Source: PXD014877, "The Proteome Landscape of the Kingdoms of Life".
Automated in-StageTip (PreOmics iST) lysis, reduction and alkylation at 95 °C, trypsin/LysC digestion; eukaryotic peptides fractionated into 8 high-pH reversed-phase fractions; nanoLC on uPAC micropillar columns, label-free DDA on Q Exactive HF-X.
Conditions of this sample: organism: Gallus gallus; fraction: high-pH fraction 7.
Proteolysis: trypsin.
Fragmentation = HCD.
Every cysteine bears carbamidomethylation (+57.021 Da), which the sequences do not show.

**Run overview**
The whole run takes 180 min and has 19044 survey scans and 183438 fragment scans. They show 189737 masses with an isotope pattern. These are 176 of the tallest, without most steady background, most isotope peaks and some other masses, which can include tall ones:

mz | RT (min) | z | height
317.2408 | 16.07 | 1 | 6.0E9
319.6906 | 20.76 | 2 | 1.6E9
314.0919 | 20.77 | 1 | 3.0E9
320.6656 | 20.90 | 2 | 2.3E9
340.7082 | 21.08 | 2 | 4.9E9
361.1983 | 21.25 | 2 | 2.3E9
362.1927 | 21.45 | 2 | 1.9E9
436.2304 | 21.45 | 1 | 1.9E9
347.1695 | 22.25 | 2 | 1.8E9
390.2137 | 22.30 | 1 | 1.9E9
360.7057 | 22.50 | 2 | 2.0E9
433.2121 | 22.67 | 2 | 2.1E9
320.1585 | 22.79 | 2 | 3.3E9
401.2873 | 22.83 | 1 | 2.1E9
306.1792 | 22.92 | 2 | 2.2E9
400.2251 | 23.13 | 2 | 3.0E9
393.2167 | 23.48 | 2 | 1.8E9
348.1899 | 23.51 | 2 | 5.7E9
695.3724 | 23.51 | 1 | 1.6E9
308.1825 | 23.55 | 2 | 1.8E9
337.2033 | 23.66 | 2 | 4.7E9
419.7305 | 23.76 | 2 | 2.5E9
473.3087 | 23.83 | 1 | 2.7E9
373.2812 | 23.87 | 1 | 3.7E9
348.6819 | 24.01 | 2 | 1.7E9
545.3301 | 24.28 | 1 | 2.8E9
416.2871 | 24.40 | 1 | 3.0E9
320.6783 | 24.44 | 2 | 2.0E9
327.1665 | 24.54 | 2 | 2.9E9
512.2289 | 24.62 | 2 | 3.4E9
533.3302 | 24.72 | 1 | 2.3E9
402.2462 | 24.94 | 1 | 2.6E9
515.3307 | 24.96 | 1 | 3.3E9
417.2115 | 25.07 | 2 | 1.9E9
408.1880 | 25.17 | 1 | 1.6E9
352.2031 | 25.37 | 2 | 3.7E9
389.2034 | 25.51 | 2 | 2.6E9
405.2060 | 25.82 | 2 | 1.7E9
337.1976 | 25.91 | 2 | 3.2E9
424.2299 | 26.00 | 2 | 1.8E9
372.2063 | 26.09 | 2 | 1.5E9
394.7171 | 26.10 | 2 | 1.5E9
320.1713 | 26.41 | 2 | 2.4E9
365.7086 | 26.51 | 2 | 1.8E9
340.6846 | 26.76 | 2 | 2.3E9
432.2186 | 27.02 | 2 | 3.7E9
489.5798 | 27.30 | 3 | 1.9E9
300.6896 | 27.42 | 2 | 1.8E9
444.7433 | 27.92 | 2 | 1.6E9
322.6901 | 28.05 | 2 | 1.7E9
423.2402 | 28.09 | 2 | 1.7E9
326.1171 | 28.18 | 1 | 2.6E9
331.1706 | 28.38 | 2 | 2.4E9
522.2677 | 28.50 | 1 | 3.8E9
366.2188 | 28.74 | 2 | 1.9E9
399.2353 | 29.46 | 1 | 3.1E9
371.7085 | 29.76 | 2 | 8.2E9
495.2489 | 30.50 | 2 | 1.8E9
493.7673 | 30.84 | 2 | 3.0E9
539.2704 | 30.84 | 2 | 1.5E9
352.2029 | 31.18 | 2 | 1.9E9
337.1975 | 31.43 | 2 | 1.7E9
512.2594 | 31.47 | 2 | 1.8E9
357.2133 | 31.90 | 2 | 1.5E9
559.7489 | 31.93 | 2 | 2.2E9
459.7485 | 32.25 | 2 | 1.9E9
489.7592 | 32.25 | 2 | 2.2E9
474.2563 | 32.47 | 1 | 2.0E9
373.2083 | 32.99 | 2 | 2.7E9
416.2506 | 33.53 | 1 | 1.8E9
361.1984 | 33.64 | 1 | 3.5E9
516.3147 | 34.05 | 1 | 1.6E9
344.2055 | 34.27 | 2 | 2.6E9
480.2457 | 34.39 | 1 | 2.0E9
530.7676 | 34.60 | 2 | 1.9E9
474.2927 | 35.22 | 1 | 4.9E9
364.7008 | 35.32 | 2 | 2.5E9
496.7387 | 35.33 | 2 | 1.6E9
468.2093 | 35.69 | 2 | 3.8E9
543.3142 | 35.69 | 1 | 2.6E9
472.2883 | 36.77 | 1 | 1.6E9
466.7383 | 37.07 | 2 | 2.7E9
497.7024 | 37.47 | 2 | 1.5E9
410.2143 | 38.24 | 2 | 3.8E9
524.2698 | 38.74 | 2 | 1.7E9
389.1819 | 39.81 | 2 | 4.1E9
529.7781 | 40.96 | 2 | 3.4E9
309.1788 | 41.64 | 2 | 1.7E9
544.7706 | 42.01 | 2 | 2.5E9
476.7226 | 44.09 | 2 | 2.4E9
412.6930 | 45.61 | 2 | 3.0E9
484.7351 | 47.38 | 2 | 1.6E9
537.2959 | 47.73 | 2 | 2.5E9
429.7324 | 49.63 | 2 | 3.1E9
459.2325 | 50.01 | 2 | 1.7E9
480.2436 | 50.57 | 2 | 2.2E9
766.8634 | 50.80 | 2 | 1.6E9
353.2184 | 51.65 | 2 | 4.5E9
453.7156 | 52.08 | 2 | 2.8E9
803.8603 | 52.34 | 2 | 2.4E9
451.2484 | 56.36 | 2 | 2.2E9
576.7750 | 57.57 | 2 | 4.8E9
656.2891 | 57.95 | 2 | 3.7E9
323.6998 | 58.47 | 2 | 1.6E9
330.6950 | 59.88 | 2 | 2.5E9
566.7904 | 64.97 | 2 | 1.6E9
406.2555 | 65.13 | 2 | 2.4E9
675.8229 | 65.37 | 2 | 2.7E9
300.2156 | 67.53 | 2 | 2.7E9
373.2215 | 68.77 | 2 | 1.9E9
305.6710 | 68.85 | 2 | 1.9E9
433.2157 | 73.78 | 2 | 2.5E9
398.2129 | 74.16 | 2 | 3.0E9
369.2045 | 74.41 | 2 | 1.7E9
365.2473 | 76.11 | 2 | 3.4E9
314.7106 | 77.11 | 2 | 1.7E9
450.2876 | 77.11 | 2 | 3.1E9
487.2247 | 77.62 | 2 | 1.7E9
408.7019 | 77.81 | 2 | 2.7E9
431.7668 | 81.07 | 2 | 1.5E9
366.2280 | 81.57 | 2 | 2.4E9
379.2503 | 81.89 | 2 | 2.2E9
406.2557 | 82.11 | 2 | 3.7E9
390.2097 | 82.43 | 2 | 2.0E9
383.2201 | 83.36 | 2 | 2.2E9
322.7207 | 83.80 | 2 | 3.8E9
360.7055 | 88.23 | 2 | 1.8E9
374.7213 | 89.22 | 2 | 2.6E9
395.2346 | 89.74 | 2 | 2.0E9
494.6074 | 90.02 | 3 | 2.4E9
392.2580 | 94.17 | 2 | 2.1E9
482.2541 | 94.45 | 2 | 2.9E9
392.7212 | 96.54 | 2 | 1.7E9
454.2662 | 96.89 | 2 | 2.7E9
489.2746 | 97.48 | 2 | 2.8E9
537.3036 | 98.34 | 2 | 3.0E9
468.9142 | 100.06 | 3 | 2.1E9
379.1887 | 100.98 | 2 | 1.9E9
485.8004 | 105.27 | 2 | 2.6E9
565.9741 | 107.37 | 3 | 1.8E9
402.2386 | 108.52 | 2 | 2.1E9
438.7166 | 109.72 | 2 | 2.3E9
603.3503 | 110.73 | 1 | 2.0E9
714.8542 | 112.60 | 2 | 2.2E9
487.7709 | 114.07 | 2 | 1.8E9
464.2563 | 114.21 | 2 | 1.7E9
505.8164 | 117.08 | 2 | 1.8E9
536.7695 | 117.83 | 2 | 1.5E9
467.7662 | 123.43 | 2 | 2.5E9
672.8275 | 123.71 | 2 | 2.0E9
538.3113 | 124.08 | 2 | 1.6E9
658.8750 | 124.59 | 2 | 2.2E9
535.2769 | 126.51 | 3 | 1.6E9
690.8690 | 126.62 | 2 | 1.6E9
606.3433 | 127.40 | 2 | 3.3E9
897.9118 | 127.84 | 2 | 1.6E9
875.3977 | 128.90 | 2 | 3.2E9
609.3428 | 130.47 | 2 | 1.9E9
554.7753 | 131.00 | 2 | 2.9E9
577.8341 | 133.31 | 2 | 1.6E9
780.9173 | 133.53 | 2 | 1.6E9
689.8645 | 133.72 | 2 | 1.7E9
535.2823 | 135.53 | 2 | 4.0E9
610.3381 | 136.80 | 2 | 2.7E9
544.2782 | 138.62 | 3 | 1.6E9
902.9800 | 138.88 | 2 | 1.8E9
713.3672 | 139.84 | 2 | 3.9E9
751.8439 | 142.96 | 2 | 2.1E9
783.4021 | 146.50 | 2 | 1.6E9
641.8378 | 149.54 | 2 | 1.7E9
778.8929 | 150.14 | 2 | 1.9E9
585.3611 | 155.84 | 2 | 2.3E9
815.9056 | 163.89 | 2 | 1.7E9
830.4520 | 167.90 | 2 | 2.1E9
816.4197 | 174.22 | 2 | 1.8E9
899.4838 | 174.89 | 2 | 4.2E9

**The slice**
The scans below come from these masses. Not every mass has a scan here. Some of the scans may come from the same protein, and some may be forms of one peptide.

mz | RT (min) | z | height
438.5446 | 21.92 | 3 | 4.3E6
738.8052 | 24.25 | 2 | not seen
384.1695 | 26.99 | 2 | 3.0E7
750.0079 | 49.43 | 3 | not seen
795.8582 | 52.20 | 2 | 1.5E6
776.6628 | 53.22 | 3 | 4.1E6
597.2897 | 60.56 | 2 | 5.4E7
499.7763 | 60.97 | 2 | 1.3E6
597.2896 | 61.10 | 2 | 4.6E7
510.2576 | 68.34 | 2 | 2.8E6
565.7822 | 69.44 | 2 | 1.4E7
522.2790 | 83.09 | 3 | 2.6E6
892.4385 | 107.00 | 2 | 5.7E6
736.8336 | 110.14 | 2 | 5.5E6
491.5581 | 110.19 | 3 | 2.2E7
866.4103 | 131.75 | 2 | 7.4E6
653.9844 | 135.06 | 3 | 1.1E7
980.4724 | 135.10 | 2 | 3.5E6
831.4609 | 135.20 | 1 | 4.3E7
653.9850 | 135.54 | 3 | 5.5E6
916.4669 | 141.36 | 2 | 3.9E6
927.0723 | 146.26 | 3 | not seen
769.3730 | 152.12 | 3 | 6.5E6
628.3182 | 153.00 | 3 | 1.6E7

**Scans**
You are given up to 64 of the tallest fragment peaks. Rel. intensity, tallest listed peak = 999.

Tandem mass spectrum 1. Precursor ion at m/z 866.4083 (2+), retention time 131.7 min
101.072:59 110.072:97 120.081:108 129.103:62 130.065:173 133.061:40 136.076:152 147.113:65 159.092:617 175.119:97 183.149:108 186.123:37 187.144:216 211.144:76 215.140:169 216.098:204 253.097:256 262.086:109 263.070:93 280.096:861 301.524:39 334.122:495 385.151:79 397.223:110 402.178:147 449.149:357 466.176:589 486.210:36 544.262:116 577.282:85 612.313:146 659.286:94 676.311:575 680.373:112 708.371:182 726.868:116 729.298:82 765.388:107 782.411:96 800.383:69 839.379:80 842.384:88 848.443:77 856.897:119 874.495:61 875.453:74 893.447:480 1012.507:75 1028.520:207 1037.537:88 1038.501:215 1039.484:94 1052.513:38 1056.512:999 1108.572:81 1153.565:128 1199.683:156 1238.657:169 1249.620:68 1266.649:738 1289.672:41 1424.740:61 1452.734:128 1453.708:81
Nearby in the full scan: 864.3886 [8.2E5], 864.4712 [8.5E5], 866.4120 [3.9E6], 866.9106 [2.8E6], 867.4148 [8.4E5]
Best match: TLLDQHGQYPIWM(ox)N
Conf.: 0.99
Also possible: none close
Ions assigned: y1 +N at 133.061 | y2 +M(ox) at 280.096 | y3 +W at 466.176 | y5 +PI at 676.311 | y6 +Y at 839.379 | b2 +TL at 215.140 | b6 at 708.371 | b7 +G at 765.388 | b8 +Q at 893.447 | b9 +Y at 1056.512 | b10 +P at 1153.565 | b10^2 at 577.282 | b11 +I at 1266.649 | b12 +W at 1452.734 | b12^2 at 726.868 | b13^2 +M(ox) at 800.383 | y2-CH4SO at 216.098 | y2-H2O at 262.086 | y2-NH3 at 263.070 | y3-CH4SO at 402.178 | y3-NH3 at 449.149 | y5-CH4SO at 612.313 | y5-NH3 at 659.286 | b9-H2O at 1038.501 | b9-NH3 at 1039.484 | b11-NH3 at 1249.620 | a2 at 187.144 | a6 at 680.373 | a9 at 1028.520 | a11 at 1238.657 | a12 at 1424.740 | internal-PI-CO at 183.149 | internal-PI at 211.144 | internal-WM(ox) at 334.122 | internal-PIW at 397.223 | internal-HGQY at 486.210 | internal-PIWM(ox) at 544.262 | imm Q at 101.072 | imm H at 110.072 | imm Y at 136.076 | imm W at 159.092

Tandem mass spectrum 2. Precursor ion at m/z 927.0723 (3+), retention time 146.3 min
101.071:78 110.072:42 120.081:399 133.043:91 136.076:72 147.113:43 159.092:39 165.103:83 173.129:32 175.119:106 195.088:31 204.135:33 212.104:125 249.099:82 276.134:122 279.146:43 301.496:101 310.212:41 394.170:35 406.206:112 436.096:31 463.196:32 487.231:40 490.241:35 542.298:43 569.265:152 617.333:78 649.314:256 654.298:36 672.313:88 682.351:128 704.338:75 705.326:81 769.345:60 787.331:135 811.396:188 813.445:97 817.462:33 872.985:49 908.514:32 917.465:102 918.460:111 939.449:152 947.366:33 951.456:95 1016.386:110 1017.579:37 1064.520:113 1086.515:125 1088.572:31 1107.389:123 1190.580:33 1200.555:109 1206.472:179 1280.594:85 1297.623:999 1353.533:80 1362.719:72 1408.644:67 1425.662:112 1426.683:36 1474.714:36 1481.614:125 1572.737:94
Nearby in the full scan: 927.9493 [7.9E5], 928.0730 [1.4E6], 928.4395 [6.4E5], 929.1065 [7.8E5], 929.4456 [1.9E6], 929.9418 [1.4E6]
Best match: GHYNTVDCCVFQPNFQELYSGSR picked at isotope +1
Conf.: 0.99
Also possible: none close
Ions assigned: y1 +R at 175.119 | y4 +SGS at 406.206 | y5 +Y at 569.265 | y6 +L at 682.351 | y7 +E at 811.396 | y8 +Q at 939.449 | y9 +F at 1086.515 | y10 +N at 1200.555 | y11 +P at 1297.623 | y11^2 at 649.314 | y12 +Q at 1425.662 | y13 +F at 1572.737 | b2 +GH at 195.088 | b6 at 672.313 | b7 +D at 787.331 | b7^2 at 394.170 | b8 +C at 947.366 | b9 +C at 1107.389 | b10 +V at 1206.472 | b11 +F at 1353.533 | b12 +Q at 1481.614 | y5-H2O^2 at 276.134 | y11-NH3 at 1280.594 | y12-NH3 at 1408.644 | y12-H2O^2 at 704.338 | b6-H2O at 654.298 | internal-PN at 212.104 | internal-DCC at 436.096 | internal-FQPN at 487.231 | imm Q at 101.071 | imm H at 110.072 | imm F at 120.081 | imm C(cam) at 133.043 | imm Y at 136.076

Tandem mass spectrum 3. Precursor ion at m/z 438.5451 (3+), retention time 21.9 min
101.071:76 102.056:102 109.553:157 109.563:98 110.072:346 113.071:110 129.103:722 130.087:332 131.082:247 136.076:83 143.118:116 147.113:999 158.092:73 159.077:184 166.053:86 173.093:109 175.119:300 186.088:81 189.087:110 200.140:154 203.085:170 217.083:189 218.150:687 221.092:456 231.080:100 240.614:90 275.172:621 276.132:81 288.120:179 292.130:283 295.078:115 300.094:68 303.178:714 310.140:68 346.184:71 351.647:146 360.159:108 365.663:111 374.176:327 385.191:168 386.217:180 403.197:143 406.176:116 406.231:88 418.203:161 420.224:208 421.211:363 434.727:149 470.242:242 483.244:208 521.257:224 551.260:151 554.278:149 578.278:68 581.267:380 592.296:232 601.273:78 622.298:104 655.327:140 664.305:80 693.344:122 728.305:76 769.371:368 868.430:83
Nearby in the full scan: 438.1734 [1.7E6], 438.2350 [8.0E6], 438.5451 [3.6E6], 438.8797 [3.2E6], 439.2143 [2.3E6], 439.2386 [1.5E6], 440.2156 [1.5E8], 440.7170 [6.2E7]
Best match: ASSEAVNTAHNGR
Conf.: 0.99
Also possible: none close
Ions assigned: y1 +R at 175.119 | y3 +NG at 346.184 | y4 +H at 483.244 | y5 +A at 554.278 | y6 +T at 655.327 | y7 +N at 769.371 | y7^2 at 385.191 | y8 +V at 868.430 | y8^2 at 434.727 | y9^2 +A at 470.242 | y11^2 +SE at 578.278 | b2 +AS at 159.077 | y1-NH3 at 158.092 | a2 at 131.082 | internal-SEA at 288.120 | imm E at 102.056 | imm H at 110.072

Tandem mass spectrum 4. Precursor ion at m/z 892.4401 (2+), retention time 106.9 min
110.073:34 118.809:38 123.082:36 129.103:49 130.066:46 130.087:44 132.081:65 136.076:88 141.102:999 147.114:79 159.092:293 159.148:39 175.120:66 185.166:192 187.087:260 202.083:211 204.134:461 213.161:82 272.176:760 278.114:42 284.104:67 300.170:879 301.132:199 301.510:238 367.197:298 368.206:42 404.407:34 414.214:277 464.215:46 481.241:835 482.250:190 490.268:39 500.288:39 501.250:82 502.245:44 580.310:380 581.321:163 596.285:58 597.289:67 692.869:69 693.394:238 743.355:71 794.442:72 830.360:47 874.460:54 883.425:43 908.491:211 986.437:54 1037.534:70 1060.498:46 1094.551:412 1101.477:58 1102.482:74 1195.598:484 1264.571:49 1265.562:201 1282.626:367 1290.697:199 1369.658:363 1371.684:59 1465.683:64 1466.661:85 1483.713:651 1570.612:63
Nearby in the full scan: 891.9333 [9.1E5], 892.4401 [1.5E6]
Best match: LWNSSTGENTLVNYGK picked at isotope +1
Conf.: 0.99
Also possible: none close
Ions assigned: y1 +K at 147.114 | y2 +G at 204.134 | y3 +Y at 367.197 | y4 +N at 481.241 | y5 +V at 580.310 | y6 +L at 693.394 | y7 +T at 794.442 | y8 +N at 908.491 | y9 +E at 1037.534 | y10 +G at 1094.551 | y11 +T at 1195.598 | y12 +S at 1282.626 | y13 +S at 1369.658 | y14 +N at 1483.713 | b2 +LW at 300.170 | b3 +N at 414.214 | b4 +S at 501.250 | y1-H2O at 129.103 | y1-NH3 at 130.087 | y4-NH3 at 464.215 | y14-H2O at 1465.683 | y14-NH3 at 1466.661 | a2 at 272.176 | p-NH3^2 at 883.425 | internal-LV-CO at 185.166 | internal-NS at 202.083 | internal-LV at 213.161 | internal-NY at 278.114 | internal-WN at 301.132 | internal-LVNY at 490.268 | imm Y at 136.076 | imm W at 159.092

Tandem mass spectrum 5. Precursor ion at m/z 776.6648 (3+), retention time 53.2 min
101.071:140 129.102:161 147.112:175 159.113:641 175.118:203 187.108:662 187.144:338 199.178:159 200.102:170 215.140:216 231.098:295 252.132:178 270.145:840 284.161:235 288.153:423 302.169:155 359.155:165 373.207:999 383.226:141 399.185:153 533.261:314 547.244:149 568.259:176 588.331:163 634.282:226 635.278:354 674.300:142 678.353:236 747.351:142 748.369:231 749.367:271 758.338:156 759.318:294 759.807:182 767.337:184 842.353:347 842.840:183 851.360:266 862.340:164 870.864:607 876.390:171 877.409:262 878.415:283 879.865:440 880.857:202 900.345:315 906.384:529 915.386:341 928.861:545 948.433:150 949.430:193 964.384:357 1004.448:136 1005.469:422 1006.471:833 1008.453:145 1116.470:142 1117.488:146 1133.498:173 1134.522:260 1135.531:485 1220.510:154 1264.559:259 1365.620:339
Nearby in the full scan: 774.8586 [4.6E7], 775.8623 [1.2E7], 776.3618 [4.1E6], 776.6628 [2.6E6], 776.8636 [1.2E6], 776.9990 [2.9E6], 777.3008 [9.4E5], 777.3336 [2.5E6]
Best match: VSTLAGPSS(ph)DDENEEESKPEK
Conf.: 0.50
Also possible: VSTLAGPSSDDENEEES(ph)KPEK - 0.15; VSTLAGPS(ph)SDDENEEESKPEK - 0.05
Ions assigned for the first candidate: y1 +K at 147.112 | y3 +PE at 373.207 | y5 +SK at 588.331 | y15^2 at 900.345 | y16^2 +G at 928.861 | y17^2 +A at 964.384 | b2 +VS at 187.108 | b3 +T at 288.153 | y1-H2O at 129.102 | y13-H3PO4^2 at 759.318 | y15-H3PO4^2 at 851.360 | y16-H3PO4^2 at 879.865 | y17-H3PO4^2 at 915.386 | b3-H2O at 270.145 | b4-H2O at 383.226 | a2 at 159.113 | internal-STL-H2O at 284.161 | internal-STL at 302.169

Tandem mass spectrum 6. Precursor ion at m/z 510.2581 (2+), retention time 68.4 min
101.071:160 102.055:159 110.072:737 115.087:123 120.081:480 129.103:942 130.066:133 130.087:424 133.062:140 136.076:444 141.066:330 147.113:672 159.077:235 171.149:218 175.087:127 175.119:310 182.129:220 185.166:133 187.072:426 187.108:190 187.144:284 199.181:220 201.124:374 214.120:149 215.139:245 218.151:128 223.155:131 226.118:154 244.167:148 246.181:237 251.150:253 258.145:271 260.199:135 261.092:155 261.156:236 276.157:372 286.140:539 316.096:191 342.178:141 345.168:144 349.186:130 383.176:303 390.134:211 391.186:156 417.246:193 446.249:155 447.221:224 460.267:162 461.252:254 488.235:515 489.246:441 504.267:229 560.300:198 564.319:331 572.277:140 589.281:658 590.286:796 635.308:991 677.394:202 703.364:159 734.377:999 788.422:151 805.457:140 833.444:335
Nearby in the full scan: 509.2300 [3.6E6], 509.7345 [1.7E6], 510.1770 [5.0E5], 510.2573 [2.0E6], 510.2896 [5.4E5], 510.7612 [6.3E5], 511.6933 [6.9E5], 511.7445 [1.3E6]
Best match: ADVVMEEVK
Conf.: 0.99
Also possible: none close
Ions assigned: y1 +K at 147.113 | y2 +V at 246.181 | y4 +EE at 504.267 | y5 +M at 635.308 | y6 +V at 734.377 | y7 +V at 833.444 | b2 +AD at 187.072 | b3 +V at 286.140 | y1-H2O at 129.103 | y1-NH3 at 130.087 | a2 at 159.077 | a3 at 258.145 | internal-MEE at 390.134 | imm E at 102.055

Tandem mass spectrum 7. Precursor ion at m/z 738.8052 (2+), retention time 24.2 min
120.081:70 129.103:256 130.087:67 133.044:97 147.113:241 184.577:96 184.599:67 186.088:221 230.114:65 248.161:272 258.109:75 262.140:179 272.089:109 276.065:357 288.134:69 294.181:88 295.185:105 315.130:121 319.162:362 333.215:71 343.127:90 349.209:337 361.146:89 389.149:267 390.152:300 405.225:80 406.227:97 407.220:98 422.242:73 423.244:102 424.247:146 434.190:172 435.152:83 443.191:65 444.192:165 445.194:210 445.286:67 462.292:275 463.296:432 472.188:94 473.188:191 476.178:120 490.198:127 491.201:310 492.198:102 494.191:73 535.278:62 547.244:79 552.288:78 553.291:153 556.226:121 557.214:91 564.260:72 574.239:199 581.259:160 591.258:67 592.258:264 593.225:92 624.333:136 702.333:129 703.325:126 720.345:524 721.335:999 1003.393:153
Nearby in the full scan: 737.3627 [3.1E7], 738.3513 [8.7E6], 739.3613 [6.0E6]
Best match: DSSALNCHTNDDK
Conf.: 0.90
Also possible: none close
Ions assigned: y1 +K at 147.113 | y2 +D at 262.140 | y5 +TND at 592.258 | y8 +NCH at 1003.393 | y1-H2O at 129.103 | y1-NH3 at 130.087 | b3-H2O at 272.089 | b4-H2O at 343.127 | imm C(cam) at 133.044

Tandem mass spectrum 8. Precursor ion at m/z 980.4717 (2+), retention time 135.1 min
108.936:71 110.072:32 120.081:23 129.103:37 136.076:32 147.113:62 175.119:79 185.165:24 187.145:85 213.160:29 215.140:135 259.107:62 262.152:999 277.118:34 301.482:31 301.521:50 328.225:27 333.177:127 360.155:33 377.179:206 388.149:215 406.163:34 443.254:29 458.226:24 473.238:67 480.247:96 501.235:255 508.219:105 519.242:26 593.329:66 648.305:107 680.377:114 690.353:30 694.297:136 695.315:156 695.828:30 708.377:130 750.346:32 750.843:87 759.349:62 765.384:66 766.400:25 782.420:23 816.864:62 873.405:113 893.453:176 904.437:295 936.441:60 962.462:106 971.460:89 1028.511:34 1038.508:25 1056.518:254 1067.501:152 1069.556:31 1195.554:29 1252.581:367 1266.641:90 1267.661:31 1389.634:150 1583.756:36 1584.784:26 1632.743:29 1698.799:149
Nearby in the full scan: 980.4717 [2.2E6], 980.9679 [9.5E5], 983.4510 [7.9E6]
Compared with scan 1, the neutral mass is about 228.13 Da heavier. The peaks in common include that scan's b2, b6, b7, b8, b9 and b11. Moved by the same mass: that scan's y2 to 508.219 (y4 here), y3 to 694.297 (y5 here), y5 to 904.437 (y7 here), y6 to 1067.501 (y8 here).
Best match: TLLDQHGQYPIWMN(deam)SR
Conf.: 0.99
Also possible: none close
Ions assigned: y1 +R at 175.119 | y2 +S at 262.152 | y3 +N(deam) at 377.179 | y4 +M at 508.219 | y5 +W at 694.297 | y7 +PI at 904.437 | y8 +Y at 1067.501 | y9 +Q at 1195.554 | y10 +G at 1252.581 | y11 +H at 1389.634 | y11^2 at 695.315 | y12^2 +Q at 759.349 | y13 +D at 1632.743 | y13^2 at 816.864 | y14^2 +L at 873.405 | b2 +TL at 215.140 | b3 +L at 328.225 | b4 +D at 443.254 | b6 +QH at 708.377 | b7 +G at 765.384 | b8 +Q at 893.453 | b9 +Y at 1056.518 | b11 +PI at 1266.641 | b13 +WM at 1583.756 | b14 +N(deam) at 1698.799 | y3-NH3 at 360.155 | y12-H2O^2 at 750.346 | y12-NH3^2 at 750.843 | b6-H2O at 690.353 | b9-H2O at 1038.508 | a2 at 187.145 | a6 at 680.377 | a9 at 1028.511 | p-H2O^2 at 971.460 | imm H at 110.072 | imm Y at 136.076

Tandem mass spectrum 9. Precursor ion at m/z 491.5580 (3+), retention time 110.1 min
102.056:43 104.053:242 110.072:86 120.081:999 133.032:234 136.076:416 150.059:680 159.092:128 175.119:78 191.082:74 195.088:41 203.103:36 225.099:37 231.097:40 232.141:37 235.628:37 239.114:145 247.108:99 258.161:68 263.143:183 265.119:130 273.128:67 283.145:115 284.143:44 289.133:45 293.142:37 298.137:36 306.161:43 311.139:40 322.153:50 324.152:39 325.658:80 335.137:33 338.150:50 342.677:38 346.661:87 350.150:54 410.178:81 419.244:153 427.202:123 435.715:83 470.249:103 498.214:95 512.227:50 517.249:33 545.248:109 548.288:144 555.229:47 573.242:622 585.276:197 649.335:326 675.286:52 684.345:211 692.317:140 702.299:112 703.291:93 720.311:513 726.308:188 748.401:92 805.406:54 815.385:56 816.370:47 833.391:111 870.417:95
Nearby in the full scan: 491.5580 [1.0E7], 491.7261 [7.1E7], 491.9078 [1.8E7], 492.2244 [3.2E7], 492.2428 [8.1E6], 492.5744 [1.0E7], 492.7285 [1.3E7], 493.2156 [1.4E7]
Best match: EYFYWVDTHGR
Conf.: 0.99
Also possible: none close
Ions assigned: y1 +R at 175.119 | y2 +G at 232.141 | y4 +TH at 470.249 | y4^2 at 235.628 | y5 +D at 585.276 | y5^2 at 293.142 | y6 +V at 684.345 | y6^2 at 342.677 | y7 +W at 870.417 | y7^2 at 435.715 | y8^2 +Y at 517.249 | y7-NH3^2 at 427.202 | a1 at 102.056 | a2 at 265.119 | imm H at 110.072 | imm F at 120.081 | imm Y at 136.076 | imm W at 159.092

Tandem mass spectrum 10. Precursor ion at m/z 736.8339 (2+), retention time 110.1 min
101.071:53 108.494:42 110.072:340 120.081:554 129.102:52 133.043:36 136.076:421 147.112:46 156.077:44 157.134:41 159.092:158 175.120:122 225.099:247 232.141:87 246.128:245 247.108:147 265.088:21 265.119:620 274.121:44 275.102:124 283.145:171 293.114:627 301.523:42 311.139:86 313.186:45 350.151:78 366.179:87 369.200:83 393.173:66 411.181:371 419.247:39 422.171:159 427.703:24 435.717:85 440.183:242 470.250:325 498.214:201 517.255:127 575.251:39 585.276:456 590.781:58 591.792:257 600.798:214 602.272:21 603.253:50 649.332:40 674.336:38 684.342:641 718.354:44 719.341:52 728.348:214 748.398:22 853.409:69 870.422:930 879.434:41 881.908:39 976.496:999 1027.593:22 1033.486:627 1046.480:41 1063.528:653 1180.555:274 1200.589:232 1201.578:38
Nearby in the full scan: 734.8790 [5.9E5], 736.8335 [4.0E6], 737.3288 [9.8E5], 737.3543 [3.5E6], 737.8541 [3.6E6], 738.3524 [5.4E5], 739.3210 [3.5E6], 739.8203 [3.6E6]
The same neutral mass as scan 9, in a different charge state and at about the same time. Recurring here: scan 9's y1, y2, y4, y5, y6, y7 and y7^2.
Best match: EYFYWVDTHGR
Conf.: 0.99
Also possible: none close
Ions assigned: y1 +R at 175.120 | y2 +G at 232.141 | y3 +H at 369.200 | y4 +T at 470.250 | y5 +D at 585.276 | y6 +V at 684.342 | y7 +W at 870.422 | y7^2 at 435.717 | y8 +Y at 1033.486 | y9 +F at 1180.555 | y9^2 at 590.781 | b2 +EY at 293.114 | b3 +F at 440.183 | b2-H2O at 275.102 | b3-H2O at 422.171 | a2 at 265.119 | internal-YF-CO at 283.145 | internal-YF at 311.139 | internal-YW at 350.151 | imm H at 110.072 | imm F at 120.081 | imm Y at 136.076 | imm W at 159.092

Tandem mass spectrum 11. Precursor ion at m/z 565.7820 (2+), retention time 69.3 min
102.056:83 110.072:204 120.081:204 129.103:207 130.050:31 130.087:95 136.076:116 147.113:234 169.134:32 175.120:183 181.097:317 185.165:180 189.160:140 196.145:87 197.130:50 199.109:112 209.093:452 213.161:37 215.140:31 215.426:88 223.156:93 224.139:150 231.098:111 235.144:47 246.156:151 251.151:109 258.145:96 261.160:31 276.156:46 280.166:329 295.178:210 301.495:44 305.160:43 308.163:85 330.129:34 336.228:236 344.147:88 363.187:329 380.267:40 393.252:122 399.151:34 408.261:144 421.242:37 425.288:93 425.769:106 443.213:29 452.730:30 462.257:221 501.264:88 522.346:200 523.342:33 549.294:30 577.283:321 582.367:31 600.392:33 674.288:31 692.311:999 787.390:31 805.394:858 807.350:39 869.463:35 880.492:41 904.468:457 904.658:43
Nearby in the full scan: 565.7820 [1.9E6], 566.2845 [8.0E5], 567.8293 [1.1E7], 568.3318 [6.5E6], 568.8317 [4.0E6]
Best match: EPVLDDVSEK
Conf.: 0.99
Also possible: none close
Ions assigned: y1 +K at 147.113 | y2 +E at 276.156 | y3 +S at 363.187 | y4 +V at 462.257 | y5 +D at 577.283 | y6 +D at 692.311 | y7 +L at 805.394 | y8 +V at 904.468 | y8^2 at 452.730 | y9^2 +P at 501.264 | y1-H2O at 129.103 | y1-NH3 at 130.087 | y2-H2O at 258.145 | y7-H2O at 787.390 | b2-H2O at 209.093 | b3-H2O at 308.163 | b4-H2O at 421.242 | a1 at 102.056 | a2 at 199.109 | internal-PV-CO at 169.134 | internal-VL-CO at 185.165 | internal-PV at 197.130 | internal-VL at 213.161 | internal-DDV at 330.129 | internal-LDD at 344.147 | internal-VLDD at 443.213

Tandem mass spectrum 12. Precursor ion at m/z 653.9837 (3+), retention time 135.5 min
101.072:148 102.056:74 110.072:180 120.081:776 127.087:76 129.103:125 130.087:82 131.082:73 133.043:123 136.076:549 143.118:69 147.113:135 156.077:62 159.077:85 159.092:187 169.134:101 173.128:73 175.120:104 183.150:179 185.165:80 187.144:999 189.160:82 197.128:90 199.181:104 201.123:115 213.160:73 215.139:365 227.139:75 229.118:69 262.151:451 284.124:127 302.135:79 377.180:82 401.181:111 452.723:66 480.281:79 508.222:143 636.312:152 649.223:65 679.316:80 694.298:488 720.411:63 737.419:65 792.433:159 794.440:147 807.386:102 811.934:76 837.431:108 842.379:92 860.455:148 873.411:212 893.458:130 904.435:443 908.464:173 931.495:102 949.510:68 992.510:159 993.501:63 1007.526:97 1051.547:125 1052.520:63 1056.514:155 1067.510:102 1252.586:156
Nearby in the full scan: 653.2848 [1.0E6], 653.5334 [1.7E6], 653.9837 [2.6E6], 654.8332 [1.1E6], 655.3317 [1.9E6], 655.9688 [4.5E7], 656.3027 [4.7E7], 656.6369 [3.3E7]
Same neutral mass as scan 8, in a different charge state and at about the same time. Recurring here: scan 8's y2, y3, y4, y5, y7, y8, y10 and y14^2.
Best match: TLLDQHGQYPIWMN(deam)SR
Conf.: 0.99
Also possible: none close
Ions assigned: y1 +R at 175.120 | y2 +S at 262.151 | y3 +N(deam) at 377.180 | y4 +M at 508.222 | y5 +W at 694.298 | y6 +I at 807.386 | y7 +P at 904.435 | y7^2 at 452.723 | y8 +Y at 1067.510 | y10 +GQ at 1252.586 | y14^2 at 873.411 | b2 +TL at 215.139 | b8 at 893.458 | b9 +Y at 1056.514 | b2-H2O at 197.128 | a2 at 187.144 | internal-LD-CO at 201.123 | internal-LD at 229.118 | imm Q at 101.072 | imm H at 110.072 | imm Y at 136.076 | imm W at 159.092

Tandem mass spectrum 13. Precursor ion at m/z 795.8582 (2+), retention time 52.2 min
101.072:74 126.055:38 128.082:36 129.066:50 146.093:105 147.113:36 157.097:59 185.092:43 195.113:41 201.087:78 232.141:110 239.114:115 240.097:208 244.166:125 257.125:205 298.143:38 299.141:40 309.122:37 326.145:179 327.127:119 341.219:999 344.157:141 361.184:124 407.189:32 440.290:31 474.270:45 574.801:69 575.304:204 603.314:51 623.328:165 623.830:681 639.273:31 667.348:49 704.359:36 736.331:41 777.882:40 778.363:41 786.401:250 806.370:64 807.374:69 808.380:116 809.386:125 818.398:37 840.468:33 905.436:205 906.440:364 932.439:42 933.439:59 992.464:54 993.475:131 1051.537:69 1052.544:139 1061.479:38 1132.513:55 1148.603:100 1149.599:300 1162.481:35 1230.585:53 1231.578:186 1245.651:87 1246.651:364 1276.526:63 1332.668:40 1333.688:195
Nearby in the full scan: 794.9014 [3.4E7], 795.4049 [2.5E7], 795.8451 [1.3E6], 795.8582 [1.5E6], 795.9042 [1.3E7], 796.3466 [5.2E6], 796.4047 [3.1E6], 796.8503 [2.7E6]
Best match: no reliable match

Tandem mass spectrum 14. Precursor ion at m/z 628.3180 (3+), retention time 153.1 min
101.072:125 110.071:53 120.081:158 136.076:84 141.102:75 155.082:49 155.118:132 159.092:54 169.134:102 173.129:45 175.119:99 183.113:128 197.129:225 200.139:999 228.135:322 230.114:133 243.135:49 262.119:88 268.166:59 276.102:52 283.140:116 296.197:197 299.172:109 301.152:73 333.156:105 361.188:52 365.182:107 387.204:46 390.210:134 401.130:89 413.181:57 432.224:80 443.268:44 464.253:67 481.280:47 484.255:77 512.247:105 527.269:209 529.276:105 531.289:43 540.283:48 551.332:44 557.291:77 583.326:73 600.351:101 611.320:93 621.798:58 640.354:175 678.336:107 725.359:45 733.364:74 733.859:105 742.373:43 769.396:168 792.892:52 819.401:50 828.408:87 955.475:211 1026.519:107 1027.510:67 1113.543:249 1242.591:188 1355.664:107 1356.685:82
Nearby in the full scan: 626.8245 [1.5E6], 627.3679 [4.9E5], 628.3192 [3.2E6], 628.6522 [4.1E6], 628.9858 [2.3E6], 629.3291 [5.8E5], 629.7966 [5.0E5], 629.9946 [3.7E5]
Best match: NIATQLESAWELHTNR
Conf.: 0.99
Also possible: none close
Ions assigned: y1 +R at 175.119 | y3 +TN at 390.210 | y4 +H at 527.269 | y5 +L at 640.354 | y6 +E at 769.396 | y7 +W at 955.475 | y8 +A at 1026.519 | y9 +S at 1113.543 | y10 +E at 1242.591 | y10^2 at 621.798 | y11 +L at 1355.664 | y11^2 at 678.336 | y12^2 +Q at 742.373 | y13^2 +T at 792.892 | y14^2 +A at 828.408 | b2 +NI at 228.135 | b3 +A at 299.172 | b12 at 1356.685 | y12-H2O^2 at 733.364 | y12-NH3^2 at 733.859 | y14-H2O^2 at 819.401 | a2 at 200.139 | internal-TQ at 230.114 | internal-LE at 243.135 | internal-ATQ-H2O at 283.140 | internal-ATQ at 301.152 | imm Q at 101.072 | imm H at 110.071 | imm W at 159.092

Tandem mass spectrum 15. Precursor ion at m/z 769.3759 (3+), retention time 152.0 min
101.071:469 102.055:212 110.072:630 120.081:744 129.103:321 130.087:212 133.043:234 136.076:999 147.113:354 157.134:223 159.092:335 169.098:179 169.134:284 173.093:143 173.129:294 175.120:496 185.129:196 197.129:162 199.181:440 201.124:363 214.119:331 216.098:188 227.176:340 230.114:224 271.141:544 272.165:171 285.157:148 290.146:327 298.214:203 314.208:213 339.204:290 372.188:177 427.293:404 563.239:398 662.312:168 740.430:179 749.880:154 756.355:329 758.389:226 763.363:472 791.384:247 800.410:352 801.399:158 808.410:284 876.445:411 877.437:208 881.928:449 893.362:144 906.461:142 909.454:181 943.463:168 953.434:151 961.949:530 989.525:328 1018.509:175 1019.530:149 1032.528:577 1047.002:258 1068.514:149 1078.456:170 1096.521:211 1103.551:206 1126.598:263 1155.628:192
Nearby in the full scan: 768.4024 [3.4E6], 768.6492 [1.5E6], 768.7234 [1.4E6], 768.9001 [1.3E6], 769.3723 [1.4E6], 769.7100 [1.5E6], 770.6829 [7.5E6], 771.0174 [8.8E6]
Best match: VNGLCYTSDGLHLLTVGTDDR
Conf.: 0.99
Also possible: none close
Ions assigned: y1 +R at 175.120 | y2 +D at 290.146 | y5 +GTD at 563.239 | y6 +V at 662.312 | y7 +T at 763.363 | y8 +L at 876.445 | y9 +L at 989.525 | y10 +H at 1126.598 | y14^2 at 749.880 | y15^2 +T at 800.410 | y16^2 +Y at 881.928 | y17^2 +C at 961.949 | y18^2 +L at 1018.509 | y19^2 +G at 1047.002 | b2 +VN at 214.119 | b3 +G at 271.141 | y15-H2O^2 at 791.384 | y17-NH3^2 at 953.434 | internal-TV-CO at 173.129 | internal-LL-CO at 199.181 | internal-TV at 201.124 | internal-LL at 227.176 | internal-NGL at 285.157 | internal-LTV at 314.208 | internal-LLTV at 427.293 | imm H at 110.072 | imm C(cam) at 133.043 | imm Y at 136.076

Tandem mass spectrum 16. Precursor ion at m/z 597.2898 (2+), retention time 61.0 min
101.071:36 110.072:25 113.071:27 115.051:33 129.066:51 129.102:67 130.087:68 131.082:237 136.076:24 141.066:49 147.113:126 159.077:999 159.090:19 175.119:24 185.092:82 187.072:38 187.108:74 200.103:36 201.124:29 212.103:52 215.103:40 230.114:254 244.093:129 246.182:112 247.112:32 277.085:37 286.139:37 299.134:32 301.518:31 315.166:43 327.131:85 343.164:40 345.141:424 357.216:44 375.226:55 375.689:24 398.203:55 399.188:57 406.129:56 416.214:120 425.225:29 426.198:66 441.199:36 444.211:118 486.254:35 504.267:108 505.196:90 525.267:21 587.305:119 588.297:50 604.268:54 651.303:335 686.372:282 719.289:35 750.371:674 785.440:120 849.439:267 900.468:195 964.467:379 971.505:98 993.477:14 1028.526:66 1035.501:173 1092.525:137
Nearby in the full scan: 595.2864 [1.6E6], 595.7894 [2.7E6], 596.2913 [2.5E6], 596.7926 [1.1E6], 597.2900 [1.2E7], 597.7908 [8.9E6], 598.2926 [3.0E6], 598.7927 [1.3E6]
Relative to scan 6, this peptide measures about 174.06 Da heavier. The peaks in common include that scan's y1, y2 and y4.
Best match: TGADVVM(ox)EEVK
Conf.: 0.99
Also possible: none close
Ions assigned: y1 +K at 147.113 | y2 +V at 246.182 | y3 +E at 375.226 | y4 +E at 504.267 | y5 +M(ox) at 651.303 | y6 +V at 750.371 | y6^2 at 375.689 | y7 +V at 849.439 | y7^2 at 425.225 | y8 +D at 964.467 | y9 +A at 1035.501 | y10 +G at 1092.525 | b2 +TG at 159.077 | b3 +A at 230.114 | b4 +D at 345.141 | b5 +V at 444.211 | y1-H2O at 129.102 | y1-NH3 at 130.087 | y3-H2O at 357.216 | y4-H2O at 486.254 | y5-CH4SO at 587.305 | y6-CH4SO at 686.372 | y7-CH4SO at 785.440 | y7-H2O^2 at 416.214 | y8-CH4SO at 900.468 | y9-CH4SO at 971.505 | y10-CH4SO at 1028.526 | b2-H2O at 141.066 | b3-H2O at 212.103 | b4-H2O at 327.131 | b5-H2O at 426.198 | b6-H2O at 525.267 | a2 at 131.082 | internal-GA-CO at 101.071 | internal-GA at 129.066 | internal-AD at 187.072 | internal-DV-CO at 187.108 | internal-DV at 215.103 | internal-GAD at 244.093 | internal-VM(ox) at 247.112 | internal-M(ox)E at 277.085 | internal-ADV at 286.139 | internal-GADV at 343.164 | internal-M(ox)EE at 406.129 | internal-VM(ox)EE at 505.196

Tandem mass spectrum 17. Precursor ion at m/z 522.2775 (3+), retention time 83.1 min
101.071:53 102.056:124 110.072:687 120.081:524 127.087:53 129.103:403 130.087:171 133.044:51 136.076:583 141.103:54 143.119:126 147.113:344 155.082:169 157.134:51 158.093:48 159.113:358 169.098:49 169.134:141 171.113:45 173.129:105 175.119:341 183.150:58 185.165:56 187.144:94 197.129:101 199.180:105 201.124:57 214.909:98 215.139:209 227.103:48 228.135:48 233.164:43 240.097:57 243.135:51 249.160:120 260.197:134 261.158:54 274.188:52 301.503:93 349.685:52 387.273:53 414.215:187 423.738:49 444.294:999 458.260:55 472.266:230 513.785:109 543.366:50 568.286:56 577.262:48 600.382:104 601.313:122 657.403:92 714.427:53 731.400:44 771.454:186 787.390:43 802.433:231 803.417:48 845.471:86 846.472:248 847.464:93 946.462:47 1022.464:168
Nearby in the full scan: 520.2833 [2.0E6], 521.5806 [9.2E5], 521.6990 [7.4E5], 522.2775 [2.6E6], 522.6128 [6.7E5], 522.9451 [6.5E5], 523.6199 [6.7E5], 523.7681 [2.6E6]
Best match: LYHPGPEGGGGVGLVR
Conf.: 0.99
Also possible: none close
Ions assigned: y1 +R at 175.119 | y2 +V at 274.188 | y3 +L at 387.273 | y4 +G at 444.294 | y5 +V at 543.366 | y6 +G at 600.382 | y7 +G at 657.403 | y8 +G at 714.427 | y9 +G at 771.454 | b3 +LYH at 414.215 | b5 +PG at 568.286 | b11 at 1022.464 | y1-NH3 at 158.093 | a2 at 249.160 | internal-PG-CO at 127.087 | internal-GL-CO at 143.119 | internal-PG at 155.082 | internal-GL at 171.113 | internal-PE at 227.103 | imm E at 102.056 | imm H at 110.072 | imm Y at 136.076

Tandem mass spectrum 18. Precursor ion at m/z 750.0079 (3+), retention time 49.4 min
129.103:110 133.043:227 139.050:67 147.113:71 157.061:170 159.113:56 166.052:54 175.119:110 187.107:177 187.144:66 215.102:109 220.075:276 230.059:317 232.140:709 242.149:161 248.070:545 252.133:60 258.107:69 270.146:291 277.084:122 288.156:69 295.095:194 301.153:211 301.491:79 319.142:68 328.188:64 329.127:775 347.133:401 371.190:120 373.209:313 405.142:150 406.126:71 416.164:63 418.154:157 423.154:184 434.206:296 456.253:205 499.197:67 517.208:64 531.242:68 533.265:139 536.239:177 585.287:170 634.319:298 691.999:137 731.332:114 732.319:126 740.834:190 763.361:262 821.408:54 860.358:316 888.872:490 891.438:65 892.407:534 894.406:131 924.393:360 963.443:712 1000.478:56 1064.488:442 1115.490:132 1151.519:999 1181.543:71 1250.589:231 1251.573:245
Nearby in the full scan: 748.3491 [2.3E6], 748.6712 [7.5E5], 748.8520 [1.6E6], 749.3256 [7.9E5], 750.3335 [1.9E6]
Best match: VSTLAGPSSDDENEEESKPEK
Conf.: 0.90
Also possible: none close
Ions assigned: y1 +K at 147.113 | y3 +PE at 373.209 | y15^2 at 860.358 | y16^2 +G at 888.872 | y17^2 +A at 924.393 | b2 +VS at 187.107 | b3 +T at 288.156 | y1-H2O at 129.103 | y4-H2O^2 at 242.149 | b3-H2O at 270.146 | a2 at 159.113
Looks chimeric with: CSVSTAEETVSDGR (2+, m/z 749.33): y1 at 175.119 | y2 at 232.140 | b2 at 248.070 | y5 at 533.265 | y6 at 634.319 | y7 at 763.361 | y9 at 963.443 | y10 at 1064.488 | y11 at 1151.519 | y12 at 1250.589

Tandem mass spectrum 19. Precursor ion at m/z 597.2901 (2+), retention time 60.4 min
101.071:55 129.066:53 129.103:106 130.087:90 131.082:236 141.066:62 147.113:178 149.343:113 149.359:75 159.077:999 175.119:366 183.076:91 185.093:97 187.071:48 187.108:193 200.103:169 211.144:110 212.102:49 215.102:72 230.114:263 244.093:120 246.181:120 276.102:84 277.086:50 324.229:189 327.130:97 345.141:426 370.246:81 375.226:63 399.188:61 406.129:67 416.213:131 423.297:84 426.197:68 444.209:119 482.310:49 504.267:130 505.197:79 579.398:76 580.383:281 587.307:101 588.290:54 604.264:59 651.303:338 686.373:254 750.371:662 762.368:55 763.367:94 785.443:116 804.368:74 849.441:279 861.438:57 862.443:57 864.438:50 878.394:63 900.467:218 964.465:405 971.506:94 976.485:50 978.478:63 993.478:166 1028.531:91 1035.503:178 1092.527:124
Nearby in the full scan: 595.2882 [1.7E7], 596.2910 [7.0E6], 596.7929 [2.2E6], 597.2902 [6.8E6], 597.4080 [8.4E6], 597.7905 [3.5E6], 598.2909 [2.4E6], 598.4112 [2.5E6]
Same precursor as scan 16. Shared peaks include scan 16's y3, y4, y5, y6, y7, y8, y9 and y10.
Best match: TGADVVM(ox)EEVK
Conf.: 0.99
Also possible: none close
Ions assigned: y1 +K at 147.113 | y2 +V at 246.181 | y3 +E at 375.226 | y4 +E at 504.267 | y5 +M(ox) at 651.303 | y6 +V at 750.371 | y7 +V at 849.441 | y8 +D at 964.465 | y9 +A at 1035.503 | y10 +G at 1092.527 | b2 +TG at 159.077 | b3 +A at 230.114 | b4 +D at 345.141 | b5 +V at 444.209 | y1-H2O at 129.103 | y1-NH3 at 130.087 | y5-CH4SO at 587.307 | y6-CH4SO at 686.373 | y7-CH4SO at 785.443 | y8-CH4SO at 900.467 | y9-CH4SO at 971.506 | y10-CH4SO at 1028.531 | b2-H2O at 141.066 | b3-H2O at 212.102 | b4-H2O at 327.130 | b5-H2O at 426.197 | a2 at 131.082 | a5 at 416.213 | p-H2O^2 at 588.290 | internal-GA-CO at 101.071 | internal-GA at 129.066 | internal-AD at 187.071 | internal-DV-CO at 187.108 | internal-DV at 215.102 | internal-GAD at 244.093 | internal-M(ox)E at 277.086 | internal-M(ox)EE at 406.129 | internal-VM(ox)EE at 505.197

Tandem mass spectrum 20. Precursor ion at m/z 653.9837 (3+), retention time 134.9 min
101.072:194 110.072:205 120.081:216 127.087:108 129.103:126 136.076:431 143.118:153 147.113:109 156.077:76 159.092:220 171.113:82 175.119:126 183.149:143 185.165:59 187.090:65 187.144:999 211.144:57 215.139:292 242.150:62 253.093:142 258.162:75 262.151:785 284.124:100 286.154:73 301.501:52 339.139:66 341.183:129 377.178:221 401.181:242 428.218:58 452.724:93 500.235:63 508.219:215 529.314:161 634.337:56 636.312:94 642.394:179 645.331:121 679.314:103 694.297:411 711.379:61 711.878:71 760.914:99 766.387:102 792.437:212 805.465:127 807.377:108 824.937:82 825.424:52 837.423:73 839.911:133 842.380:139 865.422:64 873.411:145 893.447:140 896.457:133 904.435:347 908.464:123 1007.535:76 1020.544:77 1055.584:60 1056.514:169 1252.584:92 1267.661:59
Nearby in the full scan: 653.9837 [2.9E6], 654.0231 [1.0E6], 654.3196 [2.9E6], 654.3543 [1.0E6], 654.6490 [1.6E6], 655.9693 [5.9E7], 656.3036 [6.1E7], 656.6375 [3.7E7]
The same precursor as scan 12. The peaks in common include that scan's y3, y4, y5, y6, y7, y7^2, y10 and y14^2.
Best match: TLLDQHGQYPIWMN(deam)SR
Conf.: 0.99
Also possible: none close
Ions assigned: y1 +R at 175.119 | y2 +S at 262.151 | y3 +N(deam) at 377.178 | y4 +M at 508.219 | y5 +W at 694.297 | y6 +I at 807.377 | y7 +P at 904.435 | y7^2 at 452.724 | y10 +GQY at 1252.584 | y14^2 at 873.411 | b2 +TL at 215.139 | b8 at 893.447 | b9 +Y at 1056.514 | y5-NH3^2 at 339.139 | a2 at 187.144 | internal-PI-CO at 183.149 | internal-PI at 211.144 | imm Q at 101.072 | imm H at 110.072 | imm Y at 136.076 | imm W at 159.092

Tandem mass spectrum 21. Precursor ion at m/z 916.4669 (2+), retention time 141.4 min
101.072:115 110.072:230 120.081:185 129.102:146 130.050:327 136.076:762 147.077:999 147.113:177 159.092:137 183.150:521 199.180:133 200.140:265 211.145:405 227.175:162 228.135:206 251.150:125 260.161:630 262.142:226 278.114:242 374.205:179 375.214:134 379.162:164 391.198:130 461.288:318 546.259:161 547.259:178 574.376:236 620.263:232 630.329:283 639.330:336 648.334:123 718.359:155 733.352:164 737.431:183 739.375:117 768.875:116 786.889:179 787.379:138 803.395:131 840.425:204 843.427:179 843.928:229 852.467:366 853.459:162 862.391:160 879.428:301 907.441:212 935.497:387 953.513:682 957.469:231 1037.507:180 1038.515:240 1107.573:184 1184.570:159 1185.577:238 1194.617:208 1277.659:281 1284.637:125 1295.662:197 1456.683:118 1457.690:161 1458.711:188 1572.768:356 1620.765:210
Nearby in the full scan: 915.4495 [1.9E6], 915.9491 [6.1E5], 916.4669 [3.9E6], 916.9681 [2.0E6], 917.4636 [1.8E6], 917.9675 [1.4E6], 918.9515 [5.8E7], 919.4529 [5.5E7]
Best match: LPLHLYDTPGSTYNLQ
Conf.: 0.99
Also possible: none close
Ions assigned: y1 +Q at 147.077 | y2 +L at 260.161 | y3 +N at 374.205 | y8 at 879.428 | b2 +LP at 211.145 | b4 +LH at 461.288 | b5 +L at 574.376 | b6 +Y at 737.431 | b7 +D at 852.467 | b8 +T at 953.513 | b10 +PG at 1107.573 | b11 +S at 1194.617 | b12 +T at 1295.662 | b12^2 at 648.334 | b13 +Y at 1458.711 | b14 +N at 1572.768 | b14^2 at 786.889 | b15^2 +L at 843.427 | y1-NH3 at 130.050 | y8-NH3 at 862.391 | b8-H2O at 935.497 | b12-H2O at 1277.659 | b12-H2O^2 at 639.330 | a2 at 183.150 | internal-NL-CO at 200.140 | internal-NL at 228.135 | internal-LH at 251.150 | internal-YN at 278.114 | internal-TYN at 379.162 | internal-YNL at 391.198 | internal-PLHLYD at 739.375 | imm Q at 101.072 | imm H at 110.072 | imm Y at 136.076 | b15^2 iso1 at 843.928

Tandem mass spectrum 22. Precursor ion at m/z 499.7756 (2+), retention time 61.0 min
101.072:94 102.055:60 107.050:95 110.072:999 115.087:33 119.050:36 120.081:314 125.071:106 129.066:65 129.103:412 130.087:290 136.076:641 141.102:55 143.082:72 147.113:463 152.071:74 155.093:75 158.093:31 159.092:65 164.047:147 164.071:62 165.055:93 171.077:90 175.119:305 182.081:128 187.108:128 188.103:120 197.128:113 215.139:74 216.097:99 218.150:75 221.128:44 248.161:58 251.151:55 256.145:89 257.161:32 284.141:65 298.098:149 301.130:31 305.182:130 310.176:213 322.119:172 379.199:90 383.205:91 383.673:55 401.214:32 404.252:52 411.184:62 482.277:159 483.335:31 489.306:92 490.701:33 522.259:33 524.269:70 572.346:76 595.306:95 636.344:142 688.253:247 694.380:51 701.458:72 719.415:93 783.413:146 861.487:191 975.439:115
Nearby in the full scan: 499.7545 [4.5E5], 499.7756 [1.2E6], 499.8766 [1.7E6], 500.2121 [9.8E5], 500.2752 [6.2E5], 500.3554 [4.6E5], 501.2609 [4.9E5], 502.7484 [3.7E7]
Best match: HCLIAVGTK
Conf.: 0.99
Also possible: none close
Ions assigned: y1 +K at 147.113 | y2 +T at 248.161 | y3 +G at 305.182 | y4 +V at 404.252 | y7 +LIA at 701.458 | y8 +C at 861.487 | b2 +HC at 298.098 | b3 +L at 411.184 | b4 +I at 524.269 | b5 +A at 595.306 | b6 +V at 694.380 | y1-H2O at 129.103 | y1-NH3 at 130.087 | imm H at 110.072

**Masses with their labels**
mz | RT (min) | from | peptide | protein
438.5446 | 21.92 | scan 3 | ASSEAVNTAHNGR | ERCC8
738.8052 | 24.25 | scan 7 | DSSALNCHTNDDK | HECTD1
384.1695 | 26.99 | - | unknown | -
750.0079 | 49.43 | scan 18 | VSTLAGPSSDDENEEESKPEK | HECTD1
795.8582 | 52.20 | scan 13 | unknown | -
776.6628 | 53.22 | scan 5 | VSTLAGPSS(ph)DDENEEESKPEK (uncertain) | HECTD1, if the peptide is right
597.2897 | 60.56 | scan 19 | TGADVVM(ox)EEVK | LLPH
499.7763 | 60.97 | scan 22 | HCLIAVGTK | ERCC8
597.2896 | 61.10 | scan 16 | TGADVVM(ox)EEVK | LLPH
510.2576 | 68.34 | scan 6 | ADVVMEEVK | LLPH
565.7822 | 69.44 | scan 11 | EPVLDDVSEK | ERCC8
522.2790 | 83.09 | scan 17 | LYHPGPEGGGGVGLVR | C2H8orf82
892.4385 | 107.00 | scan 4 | LWNSSTGENTLVNYGK picked at isotope +1 | ERCC8
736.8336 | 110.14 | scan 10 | EYFYWVDTHGR | C2H8orf82
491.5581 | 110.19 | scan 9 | EYFYWVDTHGR | C2H8orf82
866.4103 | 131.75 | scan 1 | TLLDQHGQYPIWM(ox)N | LLPH
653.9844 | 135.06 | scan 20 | TLLDQHGQYPIWMN(deam)SR | LLPH
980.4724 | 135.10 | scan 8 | TLLDQHGQYPIWMN(deam)SR | LLPH
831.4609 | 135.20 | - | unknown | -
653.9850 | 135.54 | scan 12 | TLLDQHGQYPIWMN(deam)SR | LLPH
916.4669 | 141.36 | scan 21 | LPLHLYDTPGSTYNLQ | HECTD1
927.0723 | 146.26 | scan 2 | GHYNTVDCCVFQPNFQELYSGSR picked at isotope +1 | ERCC8
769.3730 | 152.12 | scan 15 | VNGLCYTSDGLHLLTVGTDDR | ERCC8
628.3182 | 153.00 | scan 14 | NIATQLESAWELHTNR | HECTD1

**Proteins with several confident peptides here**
- Scans 1, 6, 8, 12, 16, 19 and 20: 4 peptides of Protein LLP homolog (LLPH, Q5ZHK9). These scans cover residues 35-45 and 75-90 of its 114 residues.
- Scans 2, 3, 4, 11, 15 and 22: 6 peptides of DNA excision repair protein ERCC-8 (ERCC8, A0A8V0YGC8). These scans cover residues 156-164, 255-288, 291-306, 352-374 and 387-396 of its 418 residues.
- Scans 7, 14, 18 and 21: 4 peptides of E3 ubiquitin-protein ligase (HECTD1, A0A8V0XV28). These scans cover residues 624-644, 876-891, 993-1008 and 1136-1148 of its 2585 residues. Scan 5 may belong here too.
- Scans 9, 10 and 17: 2 peptides of Chromosome 8 open reading frame 82 (C2H8orf82, A0A8V0XX99). These scans cover residues 129-139 and 242-257 of its 313 residues.